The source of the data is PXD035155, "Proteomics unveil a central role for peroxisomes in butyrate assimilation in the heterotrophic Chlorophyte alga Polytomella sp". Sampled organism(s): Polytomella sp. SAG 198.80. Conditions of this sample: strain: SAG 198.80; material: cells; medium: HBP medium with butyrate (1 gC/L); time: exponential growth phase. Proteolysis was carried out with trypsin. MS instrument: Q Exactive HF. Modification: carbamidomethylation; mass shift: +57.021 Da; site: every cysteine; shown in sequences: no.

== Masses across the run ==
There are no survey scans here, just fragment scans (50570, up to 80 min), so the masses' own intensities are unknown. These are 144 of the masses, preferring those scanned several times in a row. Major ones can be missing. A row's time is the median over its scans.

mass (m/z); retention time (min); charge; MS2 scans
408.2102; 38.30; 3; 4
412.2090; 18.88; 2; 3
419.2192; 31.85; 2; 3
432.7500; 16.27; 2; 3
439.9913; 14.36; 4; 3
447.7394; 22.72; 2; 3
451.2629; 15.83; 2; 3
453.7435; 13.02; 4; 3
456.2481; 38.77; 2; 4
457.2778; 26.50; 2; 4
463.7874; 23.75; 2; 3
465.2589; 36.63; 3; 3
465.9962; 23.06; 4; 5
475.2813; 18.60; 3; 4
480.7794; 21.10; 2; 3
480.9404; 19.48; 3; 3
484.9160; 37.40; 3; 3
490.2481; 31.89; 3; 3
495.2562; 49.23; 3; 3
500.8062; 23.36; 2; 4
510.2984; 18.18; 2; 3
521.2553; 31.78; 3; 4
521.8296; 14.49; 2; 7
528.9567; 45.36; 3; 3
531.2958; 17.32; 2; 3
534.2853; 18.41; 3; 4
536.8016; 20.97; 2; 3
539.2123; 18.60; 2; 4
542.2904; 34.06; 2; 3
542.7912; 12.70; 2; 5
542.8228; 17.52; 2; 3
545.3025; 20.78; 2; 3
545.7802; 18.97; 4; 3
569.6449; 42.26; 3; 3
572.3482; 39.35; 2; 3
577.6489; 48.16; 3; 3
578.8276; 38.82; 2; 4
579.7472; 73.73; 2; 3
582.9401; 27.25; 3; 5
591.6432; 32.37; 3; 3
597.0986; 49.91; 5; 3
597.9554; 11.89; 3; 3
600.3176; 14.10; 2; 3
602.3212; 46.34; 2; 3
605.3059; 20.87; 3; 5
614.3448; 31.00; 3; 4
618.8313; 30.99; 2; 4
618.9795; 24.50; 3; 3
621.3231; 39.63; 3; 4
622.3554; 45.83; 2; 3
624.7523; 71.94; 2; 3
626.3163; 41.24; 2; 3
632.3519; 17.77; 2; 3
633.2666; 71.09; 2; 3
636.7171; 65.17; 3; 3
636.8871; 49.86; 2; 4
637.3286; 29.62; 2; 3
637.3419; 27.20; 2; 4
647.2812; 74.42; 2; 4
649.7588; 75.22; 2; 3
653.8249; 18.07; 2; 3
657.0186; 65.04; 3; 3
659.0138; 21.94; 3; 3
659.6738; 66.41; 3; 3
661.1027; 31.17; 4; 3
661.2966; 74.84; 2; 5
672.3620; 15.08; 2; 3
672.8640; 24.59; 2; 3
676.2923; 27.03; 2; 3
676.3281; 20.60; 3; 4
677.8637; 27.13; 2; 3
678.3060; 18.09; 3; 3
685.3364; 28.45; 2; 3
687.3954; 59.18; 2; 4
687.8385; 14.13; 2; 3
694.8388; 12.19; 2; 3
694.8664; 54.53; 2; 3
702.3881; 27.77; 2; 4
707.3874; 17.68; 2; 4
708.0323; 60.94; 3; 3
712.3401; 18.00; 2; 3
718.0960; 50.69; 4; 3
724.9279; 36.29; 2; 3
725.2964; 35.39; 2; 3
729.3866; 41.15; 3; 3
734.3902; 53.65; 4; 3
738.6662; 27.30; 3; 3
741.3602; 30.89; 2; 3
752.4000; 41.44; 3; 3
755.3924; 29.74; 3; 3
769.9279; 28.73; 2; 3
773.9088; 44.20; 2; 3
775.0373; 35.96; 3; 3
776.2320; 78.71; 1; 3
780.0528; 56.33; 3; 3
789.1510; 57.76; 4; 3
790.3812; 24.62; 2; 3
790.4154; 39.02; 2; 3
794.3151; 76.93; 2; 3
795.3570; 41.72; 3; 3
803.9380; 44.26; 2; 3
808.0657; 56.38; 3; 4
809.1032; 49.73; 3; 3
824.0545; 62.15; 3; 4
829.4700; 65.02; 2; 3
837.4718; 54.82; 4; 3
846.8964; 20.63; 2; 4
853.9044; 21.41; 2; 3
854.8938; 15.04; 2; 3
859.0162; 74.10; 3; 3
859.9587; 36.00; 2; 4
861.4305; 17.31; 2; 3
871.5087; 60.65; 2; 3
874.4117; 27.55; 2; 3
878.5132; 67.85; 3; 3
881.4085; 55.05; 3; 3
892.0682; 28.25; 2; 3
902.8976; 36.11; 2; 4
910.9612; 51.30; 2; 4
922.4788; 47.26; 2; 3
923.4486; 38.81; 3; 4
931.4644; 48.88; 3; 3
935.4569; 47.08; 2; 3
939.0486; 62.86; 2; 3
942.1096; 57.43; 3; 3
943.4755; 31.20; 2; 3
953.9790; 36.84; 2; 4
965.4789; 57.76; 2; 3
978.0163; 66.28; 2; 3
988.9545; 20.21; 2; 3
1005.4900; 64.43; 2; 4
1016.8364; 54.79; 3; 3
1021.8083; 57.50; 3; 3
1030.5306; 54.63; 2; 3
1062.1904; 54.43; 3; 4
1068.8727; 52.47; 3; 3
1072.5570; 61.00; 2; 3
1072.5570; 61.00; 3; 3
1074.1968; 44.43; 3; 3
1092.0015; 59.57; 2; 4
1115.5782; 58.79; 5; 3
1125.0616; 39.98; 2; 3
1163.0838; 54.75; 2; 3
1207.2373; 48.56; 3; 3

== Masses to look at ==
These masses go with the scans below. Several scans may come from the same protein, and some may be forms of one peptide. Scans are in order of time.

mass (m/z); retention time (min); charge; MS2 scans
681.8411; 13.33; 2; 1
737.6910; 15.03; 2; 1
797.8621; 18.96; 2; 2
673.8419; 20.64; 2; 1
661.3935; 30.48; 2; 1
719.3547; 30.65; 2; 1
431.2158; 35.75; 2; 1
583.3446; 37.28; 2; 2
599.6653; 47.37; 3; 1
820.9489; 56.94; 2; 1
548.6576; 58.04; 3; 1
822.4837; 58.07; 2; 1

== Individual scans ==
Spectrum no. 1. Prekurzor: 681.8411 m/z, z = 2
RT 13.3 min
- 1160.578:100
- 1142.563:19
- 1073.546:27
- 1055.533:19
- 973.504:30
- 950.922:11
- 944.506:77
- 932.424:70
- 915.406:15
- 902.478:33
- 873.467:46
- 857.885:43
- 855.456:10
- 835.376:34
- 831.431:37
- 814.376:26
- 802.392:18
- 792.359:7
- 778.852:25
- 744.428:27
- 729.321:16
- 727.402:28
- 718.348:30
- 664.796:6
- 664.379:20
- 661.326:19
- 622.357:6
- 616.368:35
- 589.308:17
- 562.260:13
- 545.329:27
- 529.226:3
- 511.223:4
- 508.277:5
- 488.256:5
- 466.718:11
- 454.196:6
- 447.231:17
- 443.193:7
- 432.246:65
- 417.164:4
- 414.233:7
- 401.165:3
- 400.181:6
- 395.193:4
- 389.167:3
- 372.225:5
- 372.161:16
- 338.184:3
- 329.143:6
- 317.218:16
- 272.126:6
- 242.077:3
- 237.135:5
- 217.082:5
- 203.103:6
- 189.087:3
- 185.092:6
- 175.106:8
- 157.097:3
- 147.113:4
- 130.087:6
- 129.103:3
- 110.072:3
Fragment matches:
| m/z | ion |
|---|---|
| 831.431 | y7 |
| 902.478 | y8 |
| 973.504 | y9 |
| 718.348 | y6 |
| 589.308 | y5 |
| 372.161 | b3-H2O |
| 443.193 | b4-H2O |
| 488.256 | y4 |
Best match: ELM[+15.9949]AAIETGQQR
Probability: 99%
Could also be: none close
Protein: Kinesin motor domain-containing protein (PPAR00522_LOCUS4121, A0A7S0Y9G8, Polytomella parva)

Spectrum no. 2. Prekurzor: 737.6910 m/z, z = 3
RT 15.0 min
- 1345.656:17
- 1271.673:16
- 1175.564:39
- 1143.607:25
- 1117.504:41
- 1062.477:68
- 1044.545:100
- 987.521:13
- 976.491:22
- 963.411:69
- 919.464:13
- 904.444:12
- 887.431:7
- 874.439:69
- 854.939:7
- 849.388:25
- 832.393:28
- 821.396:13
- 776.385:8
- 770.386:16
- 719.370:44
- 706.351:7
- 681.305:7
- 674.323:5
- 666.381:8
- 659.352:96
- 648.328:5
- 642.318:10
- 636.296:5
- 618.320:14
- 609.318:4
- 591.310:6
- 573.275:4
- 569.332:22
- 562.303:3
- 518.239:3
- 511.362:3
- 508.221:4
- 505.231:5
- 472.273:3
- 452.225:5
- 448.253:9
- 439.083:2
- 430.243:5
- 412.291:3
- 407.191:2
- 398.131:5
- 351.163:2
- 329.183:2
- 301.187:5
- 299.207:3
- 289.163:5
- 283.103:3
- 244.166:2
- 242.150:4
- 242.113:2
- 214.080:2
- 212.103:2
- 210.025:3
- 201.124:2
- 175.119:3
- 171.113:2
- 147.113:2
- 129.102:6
Fragment matches:
| m/z | ion |
|---|---|
| 1044.545 | y10 |
| 659.352 | y6 |
| 874.439 | y8 |
| 1143.607 | y11 |
| 1271.673 | y12 |
| 770.386 | y7-NH3 |
| 987.521 | y9 |
| 642.318 | y6-NH3 |
| 448.253 | y4 |
| 129.102 | y1-H2O |
| 301.187 | y3 |
| 430.243 | y4-H2O |
| 562.303 | y5 |
| 147.113 | y1 |
| 214.080 | b3-H2O |
| 244.166 | y2 |
| 329.183 | int(LSQ) |
Best match: GSSSNANAHNQVGLSQPNFGPK
Probability: 99%
Could also be: none close
Protein: Kinesin motor domain-containing protein (PPAR00522_LOCUS4121, A0A7S0Y9G8, Polytomella parva)

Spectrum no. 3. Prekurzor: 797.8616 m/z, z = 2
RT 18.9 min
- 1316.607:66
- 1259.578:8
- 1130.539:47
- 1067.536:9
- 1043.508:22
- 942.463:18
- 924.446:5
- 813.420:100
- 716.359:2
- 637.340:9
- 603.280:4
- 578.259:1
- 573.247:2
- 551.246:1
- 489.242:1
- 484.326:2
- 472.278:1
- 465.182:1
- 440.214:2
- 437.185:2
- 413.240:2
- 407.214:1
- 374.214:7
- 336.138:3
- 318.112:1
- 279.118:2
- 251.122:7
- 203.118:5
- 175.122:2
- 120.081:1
Fragment matches:
| m/z | ion |
|---|---|
| 813.420 | y7 |
| 1316.607 | y12 |
| 1130.539 | y10 |
| 1043.508 | y9 |
| 942.463 | y8 |
| 1259.578 | y11 |
| 374.214 | y3 |
| 251.122 | a2 |
| 924.446 | y8-H2O |
| 603.280 | y5 |
| 336.138 | b3 |
| 175.122 | y1 |
| 279.118 | b2 |
| 716.359 | y6 |
| 440.214 | int(PLND) |
| 437.185 | a4 |
| 407.214 | y7 2+ |
| 489.242 | y4 |
| 465.182 | b4 |
| 318.112 | int(MGE) |
| 120.081 | Imm-F |
Best match: FMGESTEPLNDAQR
Probability: 99%
Could also be: none close
Protein: Kinesin motor domain-containing protein (PPAR00522_LOCUS4121, A0A7S0Y9G8, Polytomella parva)

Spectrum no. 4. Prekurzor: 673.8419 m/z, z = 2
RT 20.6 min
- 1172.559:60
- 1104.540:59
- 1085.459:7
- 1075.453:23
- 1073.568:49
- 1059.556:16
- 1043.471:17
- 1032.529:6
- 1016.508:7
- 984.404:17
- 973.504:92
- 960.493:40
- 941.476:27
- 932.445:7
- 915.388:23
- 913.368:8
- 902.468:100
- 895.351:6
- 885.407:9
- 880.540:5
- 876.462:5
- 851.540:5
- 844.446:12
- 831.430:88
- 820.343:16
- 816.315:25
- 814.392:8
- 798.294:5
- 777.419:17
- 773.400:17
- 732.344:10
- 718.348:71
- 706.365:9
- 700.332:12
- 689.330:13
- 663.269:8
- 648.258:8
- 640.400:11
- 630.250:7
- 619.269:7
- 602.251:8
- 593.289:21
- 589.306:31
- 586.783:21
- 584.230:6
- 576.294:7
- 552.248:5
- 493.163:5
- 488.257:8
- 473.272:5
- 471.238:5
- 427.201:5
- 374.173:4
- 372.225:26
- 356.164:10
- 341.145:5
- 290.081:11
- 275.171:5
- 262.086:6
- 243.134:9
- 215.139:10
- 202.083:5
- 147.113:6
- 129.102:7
Relative to scan 1, this peptide measures about 16.00 Da lighter. The peaks in common include scan 1's y4, y5, y6, y7, y8 and y9.
Fragment matches:
| m/z | ion |
|---|---|
| 902.468 | y8 |
| 973.504 | y9 |
| 831.430 | y7 |
| 718.348 | y6 |
| 1172.559 | b11 |
| 1104.540 | y10 |
| 589.306 | y5 |
| 700.332 | y6-H2O |
| 356.164 | b3-H2O |
| 215.139 | a2 |
| 243.134 | b2 |
| 488.257 | y4 |
| 427.201 | b4-H2O |
| 374.173 | b3 |
Best match: ELMAAIETGQQR
Probability: 99%
Could also be: none close
Protein: Kinesin motor domain-containing protein (PPAR00522_LOCUS4121, A0A7S0Y9G8, Polytomella parva)

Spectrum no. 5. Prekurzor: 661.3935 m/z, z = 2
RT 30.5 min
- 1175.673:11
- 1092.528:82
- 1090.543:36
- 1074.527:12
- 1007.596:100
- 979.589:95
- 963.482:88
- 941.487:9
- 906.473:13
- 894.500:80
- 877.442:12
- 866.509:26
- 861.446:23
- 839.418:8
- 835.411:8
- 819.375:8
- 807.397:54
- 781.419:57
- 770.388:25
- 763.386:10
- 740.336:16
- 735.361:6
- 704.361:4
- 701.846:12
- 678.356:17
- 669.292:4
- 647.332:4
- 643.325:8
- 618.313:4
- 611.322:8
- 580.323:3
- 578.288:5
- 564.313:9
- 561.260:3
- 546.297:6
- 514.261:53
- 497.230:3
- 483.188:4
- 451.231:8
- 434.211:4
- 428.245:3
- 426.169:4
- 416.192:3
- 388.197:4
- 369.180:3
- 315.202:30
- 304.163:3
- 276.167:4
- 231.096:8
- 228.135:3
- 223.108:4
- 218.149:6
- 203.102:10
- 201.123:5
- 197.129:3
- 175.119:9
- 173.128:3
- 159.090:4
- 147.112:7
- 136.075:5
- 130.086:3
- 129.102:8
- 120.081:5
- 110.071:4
Fragment matches:
| m/z | ion |
|---|---|
| 1007.596 | b9 |
| 979.589 | a9 |
| 894.500 | b8 |
| 781.419 | b7 |
| 514.261 | b4 |
| 315.202 | y3 |
| 866.509 | a8 |
| 1175.673 | b11 |
| 129.102 | y1-H2O |
| 147.112 | y1 |
| 218.149 | y2 |
| 201.123 | y2-NH3 |
| 497.230 | b4-NH3 |
| 130.086 | y1-NH3 |
Best match: RIEDPIGLLPAK
Probability: 99%
Could also be: none close
Protein: Kinesin motor domain-containing protein (PPAR00522_LOCUS4121, A0A7S0Y9G8, Polytomella parva)
Probably mixed in: TEEGVENLFER, 2+, precursor 661.81. Ions: y1 175.119, b2 231.096, y2 304.163, y3 451.231, y4 564.313, y5 678.356, y6 807.397, y8 963.482, y9 1092.528

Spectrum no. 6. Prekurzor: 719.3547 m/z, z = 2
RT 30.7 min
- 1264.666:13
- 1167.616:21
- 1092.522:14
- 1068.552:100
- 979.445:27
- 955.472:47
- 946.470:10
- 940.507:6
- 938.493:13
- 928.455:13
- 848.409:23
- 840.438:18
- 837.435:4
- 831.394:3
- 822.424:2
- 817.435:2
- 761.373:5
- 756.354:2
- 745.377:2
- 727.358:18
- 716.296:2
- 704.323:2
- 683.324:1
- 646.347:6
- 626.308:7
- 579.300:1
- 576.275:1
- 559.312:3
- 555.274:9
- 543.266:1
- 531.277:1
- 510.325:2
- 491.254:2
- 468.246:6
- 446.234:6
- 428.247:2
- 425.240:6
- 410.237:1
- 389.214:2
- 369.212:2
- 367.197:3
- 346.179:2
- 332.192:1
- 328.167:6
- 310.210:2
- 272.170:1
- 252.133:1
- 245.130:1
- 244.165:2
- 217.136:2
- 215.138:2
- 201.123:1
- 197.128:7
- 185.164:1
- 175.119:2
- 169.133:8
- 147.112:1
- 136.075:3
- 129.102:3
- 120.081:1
Fragment matches:
| m/z | ion |
|---|---|
| 979.445 | y10 |
| 848.409 | y9 |
| 1092.522 | y11 |
| 197.128 | b2-H2O |
| 446.234 | y5 |
| 646.347 | y7 |
| 328.167 | b3-H2O |
| 761.373 | y8 |
| 559.312 | y6 |
| 129.102 | y1-H2O |
| 346.179 | b3 |
| 215.138 | b2 |
| 389.214 | y4 |
| 147.112 | y1 |
| 201.123 | y2-NH3 |
| 332.192 | y3 |
Best match: LTMLMSDSLGGNAK
Probability: 99%
Could also be: none close
Protein: Kinesin motor domain-containing protein (PPAR00522_LOCUS4121, A0A7S0Y9G8, Polytomella parva)

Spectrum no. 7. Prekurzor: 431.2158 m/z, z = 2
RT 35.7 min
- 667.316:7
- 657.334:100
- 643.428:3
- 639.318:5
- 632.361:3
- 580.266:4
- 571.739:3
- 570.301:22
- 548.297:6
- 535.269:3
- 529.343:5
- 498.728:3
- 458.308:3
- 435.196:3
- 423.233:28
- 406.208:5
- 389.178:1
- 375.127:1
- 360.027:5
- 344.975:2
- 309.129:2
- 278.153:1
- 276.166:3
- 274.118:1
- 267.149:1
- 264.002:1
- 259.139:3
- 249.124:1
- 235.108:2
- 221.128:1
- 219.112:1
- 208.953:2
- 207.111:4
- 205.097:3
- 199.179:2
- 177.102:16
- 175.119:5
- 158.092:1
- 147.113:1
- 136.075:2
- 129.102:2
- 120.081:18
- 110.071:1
Fragment matches:
| m/z | ion |
|---|---|
| 657.334 | y5 |
| 423.233 | y3 |
| 570.301 | y4 |
| 120.081 | Imm-F |
| 177.102 | a2 |
| 175.119 | y1 |
| 639.318 | y5-H2O |
| 406.208 | y3-NH3 |
| 207.111 | int(FS-CO) |
| 259.139 | y2-NH3 |
| 205.097 | b2 |
| 276.166 | y2 |
| 235.108 | int(FS) |
| 249.124 | int(FT) |
| 274.118 | b3-H2O |
| 221.128 | int(FT-CO) |
| 158.092 | y1-NH3 |
Best match: GFSFFTR
Probability: 99%
Could also be: none close
Protein: Kinesin motor domain-containing protein (PPAR00522_LOCUS4121, A0A7S0Y9G8, Polytomella parva)

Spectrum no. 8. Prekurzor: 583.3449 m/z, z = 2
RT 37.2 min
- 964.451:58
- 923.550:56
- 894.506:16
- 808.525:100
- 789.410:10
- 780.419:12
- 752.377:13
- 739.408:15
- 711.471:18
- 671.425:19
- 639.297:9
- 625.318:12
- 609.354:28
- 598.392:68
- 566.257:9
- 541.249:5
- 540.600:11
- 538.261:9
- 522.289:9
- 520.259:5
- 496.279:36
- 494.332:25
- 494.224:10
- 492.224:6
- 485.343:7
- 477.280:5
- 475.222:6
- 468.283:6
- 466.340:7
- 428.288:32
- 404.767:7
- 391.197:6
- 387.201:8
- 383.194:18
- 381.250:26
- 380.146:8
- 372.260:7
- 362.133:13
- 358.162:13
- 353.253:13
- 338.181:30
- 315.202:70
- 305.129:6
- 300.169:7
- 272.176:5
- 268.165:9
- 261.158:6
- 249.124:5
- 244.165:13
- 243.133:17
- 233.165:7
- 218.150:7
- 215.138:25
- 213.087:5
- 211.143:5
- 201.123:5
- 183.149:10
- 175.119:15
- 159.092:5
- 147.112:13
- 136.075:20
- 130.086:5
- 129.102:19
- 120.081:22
Compared with scan 5, this peptide measures about 156.10 Da lighter. Recurring here: that scan's y1, y2 and y3. Shifted by that mass: scan 5's b4 to 358.162 (b3 here), b7 to 625.318 (b6 here).
Fragment matches:
| m/z | ion |
|---|---|
| 808.525 | y8 |
| 315.202 | y3 |
| 598.392 | y6 |
| 923.550 | y9 |
| 428.288 | y4 |
| 381.250 | int(PIGL) |
| 215.138 | a2 |
| 494.332 | int(PIGLL) |
| 129.102 | y1-H2O |
| 383.194 | int(DPIG) |
| 711.471 | y7 |
| 243.133 | b2 |
| 358.162 | b3 |
| 147.112 | y1 |
| 625.318 | b6 |
| 183.149 | int(PI-CO) |
| 268.165 | int(PIG) |
| 218.150 | y2 |
| 404.767 | y8 2+ |
| 211.143 | int(PI) |
| 130.086 | y1-NH3 |
| 213.087 | int(DP) |
| 201.123 | y2-NH3 |
Best match: IEDPIGLLPAK
Probability: 99%
Could also be: none close
Protein: Kinesin motor domain-containing protein (PPAR00522_LOCUS4121, A0A7S0Y9G8, Polytomella parva)

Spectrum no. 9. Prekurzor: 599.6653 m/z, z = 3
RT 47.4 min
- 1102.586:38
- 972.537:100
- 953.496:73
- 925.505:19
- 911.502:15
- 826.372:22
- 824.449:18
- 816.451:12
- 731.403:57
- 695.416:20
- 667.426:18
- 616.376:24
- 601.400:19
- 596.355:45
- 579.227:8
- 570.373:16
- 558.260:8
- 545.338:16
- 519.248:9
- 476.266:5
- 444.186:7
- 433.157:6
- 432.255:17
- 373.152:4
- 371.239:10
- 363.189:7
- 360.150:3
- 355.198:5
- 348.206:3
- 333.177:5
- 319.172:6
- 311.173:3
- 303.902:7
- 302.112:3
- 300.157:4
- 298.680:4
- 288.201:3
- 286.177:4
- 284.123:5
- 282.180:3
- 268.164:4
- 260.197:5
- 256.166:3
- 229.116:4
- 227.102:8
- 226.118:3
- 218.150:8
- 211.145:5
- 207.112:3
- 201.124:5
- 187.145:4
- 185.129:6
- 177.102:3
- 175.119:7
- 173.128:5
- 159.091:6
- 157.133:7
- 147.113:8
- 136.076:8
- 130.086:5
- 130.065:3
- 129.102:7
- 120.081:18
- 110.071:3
Fragment matches:
| m/z | ion |
|---|---|
| 953.496 | b8 |
| 731.403 | y7 |
| 596.355 | b5 |
| 1102.586 | y10 |
| 616.376 | y6 |
| 695.416 | b6 |
| 925.505 | a8 |
| 824.449 | b7 |
| 667.426 | a6 |
| 432.255 | y4 |
| 545.338 | y5 |
| 371.239 | b3 |
| 175.119 | y1 |
| 157.133 | int(AI-CO) |
| 319.172 | y3 |
| 185.129 | int(AI) |
| 173.128 | int(LS-CO) |
| 211.145 | int(LP) |
| 201.124 | int(LS) |
| 300.157 | int(IDA) |
| 298.680 | b5 2+ |
| 229.116 | int(VE) |
| 226.118 | int(PQ) |
Best match: RTLPQVEEIDAILSGR
Probability: 99%
Could also be: none close
Protein: Kinesin motor domain-containing protein (PPAR00522_LOCUS4121, A0A7S0Y9G8, Polytomella parva)

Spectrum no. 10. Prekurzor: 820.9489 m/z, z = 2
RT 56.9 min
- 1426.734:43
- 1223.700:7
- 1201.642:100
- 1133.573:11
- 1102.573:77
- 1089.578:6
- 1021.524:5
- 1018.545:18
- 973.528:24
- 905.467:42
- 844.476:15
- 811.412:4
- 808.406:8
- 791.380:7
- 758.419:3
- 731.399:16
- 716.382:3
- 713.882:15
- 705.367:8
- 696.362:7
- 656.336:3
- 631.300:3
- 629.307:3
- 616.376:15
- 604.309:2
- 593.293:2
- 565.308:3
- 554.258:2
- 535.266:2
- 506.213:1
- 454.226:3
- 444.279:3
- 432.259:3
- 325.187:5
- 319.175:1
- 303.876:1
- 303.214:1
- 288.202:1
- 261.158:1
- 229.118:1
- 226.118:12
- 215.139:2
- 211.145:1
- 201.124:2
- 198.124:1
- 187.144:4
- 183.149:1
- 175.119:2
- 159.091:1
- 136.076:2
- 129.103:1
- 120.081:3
Relative to scan 9, this peptide measures about 156.09 Da lighter. The peaks in common include that scan's y1, y3, y4, y6, y7 and y10.
Fragment matches:
| m/z | ion |
|---|---|
| 1201.642 | y11 |
| 1102.573 | y10 |
| 1426.734 | y13 |
| 973.528 | y9 |
| 731.399 | y7 |
| 713.882 | y13 2+ |
| 844.476 | y8 |
| 616.376 | y6 |
| 226.118 | int(PQ) |
| 705.367 | y13-NH3 2+ |
| 325.187 | int(PQV) |
| 187.144 | a2 |
| 454.226 | int(PQVE) |
| 656.336 | y12-H2O 2+ |
| 432.259 | y4 |
| 175.119 | y1 |
| 215.139 | b2 |
| 201.124 | int(LS) |
| 198.124 | int(PQ-CO) |
| 319.175 | y3 |
| 183.149 | int(LP-CO) |
| 211.145 | int(LP) |
| 229.118 | int(VE) |
Best match: TLPQVEEIDAILSGR
Probability: 99%
Could also be: none close
Protein: Kinesin motor domain-containing protein (PPAR00522_LOCUS4121, A0A7S0Y9G8, Polytomella parva)

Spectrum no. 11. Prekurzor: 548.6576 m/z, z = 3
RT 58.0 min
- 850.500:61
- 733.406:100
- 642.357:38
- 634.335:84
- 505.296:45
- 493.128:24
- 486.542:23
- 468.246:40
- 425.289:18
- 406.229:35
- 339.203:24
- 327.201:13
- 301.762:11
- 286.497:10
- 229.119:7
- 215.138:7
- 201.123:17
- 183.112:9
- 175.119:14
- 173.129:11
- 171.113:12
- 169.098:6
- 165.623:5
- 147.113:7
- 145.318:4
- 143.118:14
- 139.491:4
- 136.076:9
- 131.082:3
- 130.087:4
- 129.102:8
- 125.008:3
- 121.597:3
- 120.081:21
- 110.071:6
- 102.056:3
Fragment matches:
| m/z | ion |
|---|---|
| 733.406 | y7 |
| 634.335 | y6 |
| 505.296 | y5 |
| 406.229 | y4 |
| 201.123 | y2-NH3 |
| 143.118 | a2 |
| 327.201 | int(VVGA) |
| 171.113 | b2 |
| 129.102 | y1-H2O |
| 229.119 | int(VE) |
| 215.138 | int(TL) |
| 147.113 | y1 |
| 130.087 | y1-NH3 |
| 102.056 | Imm-E |
Best match: GLVTVVGATLVEVTSAK
Probability: 90%
Could also be: none close
Protein: Kinesin motor domain-containing protein (PPAR00522_LOCUS4121, A0A7S0Y9G8, Polytomella parva)

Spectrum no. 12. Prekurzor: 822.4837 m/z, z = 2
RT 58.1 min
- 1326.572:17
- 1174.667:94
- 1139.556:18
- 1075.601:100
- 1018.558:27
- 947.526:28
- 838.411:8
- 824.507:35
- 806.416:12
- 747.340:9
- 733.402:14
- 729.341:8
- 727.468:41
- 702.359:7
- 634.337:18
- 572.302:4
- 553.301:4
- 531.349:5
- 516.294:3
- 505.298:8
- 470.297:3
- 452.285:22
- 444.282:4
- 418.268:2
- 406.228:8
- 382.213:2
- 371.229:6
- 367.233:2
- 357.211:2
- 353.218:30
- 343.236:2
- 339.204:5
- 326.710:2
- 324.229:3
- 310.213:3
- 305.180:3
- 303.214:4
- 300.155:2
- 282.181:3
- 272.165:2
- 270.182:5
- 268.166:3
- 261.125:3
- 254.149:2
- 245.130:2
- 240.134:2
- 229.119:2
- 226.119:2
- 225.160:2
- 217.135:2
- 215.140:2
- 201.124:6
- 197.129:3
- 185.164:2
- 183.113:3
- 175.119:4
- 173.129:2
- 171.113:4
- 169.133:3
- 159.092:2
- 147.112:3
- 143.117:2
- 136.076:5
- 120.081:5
The same neutral mass as scan 11, in a different charge state and at about the same time. Recurring here: scan 11's b2, y1, y4, y5, y6 and y7.
Fragment matches:
| m/z | ion |
|---|---|
| 1075.601 | y11 |
| 1174.667 | y12 |
| 353.218 | b4-H2O |
| 947.526 | y9 |
| 452.285 | b5-H2O |
| 634.337 | y6 |
| 733.402 | y7 |
| 406.228 | y4 |
| 505.298 | y5 |
| 201.124 | y2-NH3 |
| 371.229 | b4 |
| 270.182 | b3 |
| 171.113 | b2 |
| 305.180 | y3 |
| 470.297 | b5 |
| 147.112 | y1 |
| 197.129 | int(TL-H2O) |
| 143.117 | a2 |
| 357.211 | int(TVVG) |
| 343.236 | a4 |
| 229.119 | int(VE) |
| 215.140 | int(TL) |
Best match: GLVTVVGATLVEVTSAK
Probability: 99%
Could also be: none close
Protein: Kinesin motor domain-containing protein (PPAR00522_LOCUS4121, A0A7S0Y9G8, Polytomella parva)

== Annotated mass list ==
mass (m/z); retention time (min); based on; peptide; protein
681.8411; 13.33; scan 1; ELM[+15.9949]AAIETGQQR; Kinesin motor domain-containing protein (A0A7S0Y9G8)
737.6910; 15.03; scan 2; GSSSNANAHNQVGLSQPNFGPK; Kinesin motor domain-containing protein (A0A7S0Y9G8)
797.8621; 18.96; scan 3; FMGESTEPLNDAQR; Kinesin motor domain-containing protein (A0A7S0Y9G8)
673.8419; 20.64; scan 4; ELMAAIETGQQR; Kinesin motor domain-containing protein (A0A7S0Y9G8)
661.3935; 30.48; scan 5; RIEDPIGLLPAK; Kinesin motor domain-containing protein (A0A7S0Y9G8)
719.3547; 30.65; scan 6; LTMLMSDSLGGNAK; Kinesin motor domain-containing protein (A0A7S0Y9G8)
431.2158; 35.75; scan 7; GFSFFTR; Kinesin motor domain-containing protein (A0A7S0Y9G8)
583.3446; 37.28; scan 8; IEDPIGLLPAK; Kinesin motor domain-containing protein (A0A7S0Y9G8)
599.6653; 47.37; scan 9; RTLPQVEEIDAILSGR; Kinesin motor domain-containing protein (A0A7S0Y9G8)
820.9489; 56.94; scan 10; TLPQVEEIDAILSGR; Kinesin motor domain-containing protein (A0A7S0Y9G8)
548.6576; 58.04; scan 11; GLVTVVGATLVEVTSAK; Kinesin motor domain-containing protein (A0A7S0Y9G8)
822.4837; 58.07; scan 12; GLVTVVGATLVEVTSAK; Kinesin motor domain-containing protein (A0A7S0Y9G8)

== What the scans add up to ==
- Scans 1, 2, 3, 4, 5, 6, 7, 8, 9, 10, 11 and 12: 10 peptides of Kinesin motor domain-containing protein (PPAR00522_LOCUS4121, A0A7S0Y9G8, Polytomella parva). These scans cover residues 46-52, 107-120, 220-235, 459-470, 560-581, 1017-1045 and 1138-1151 of its 1230 residues.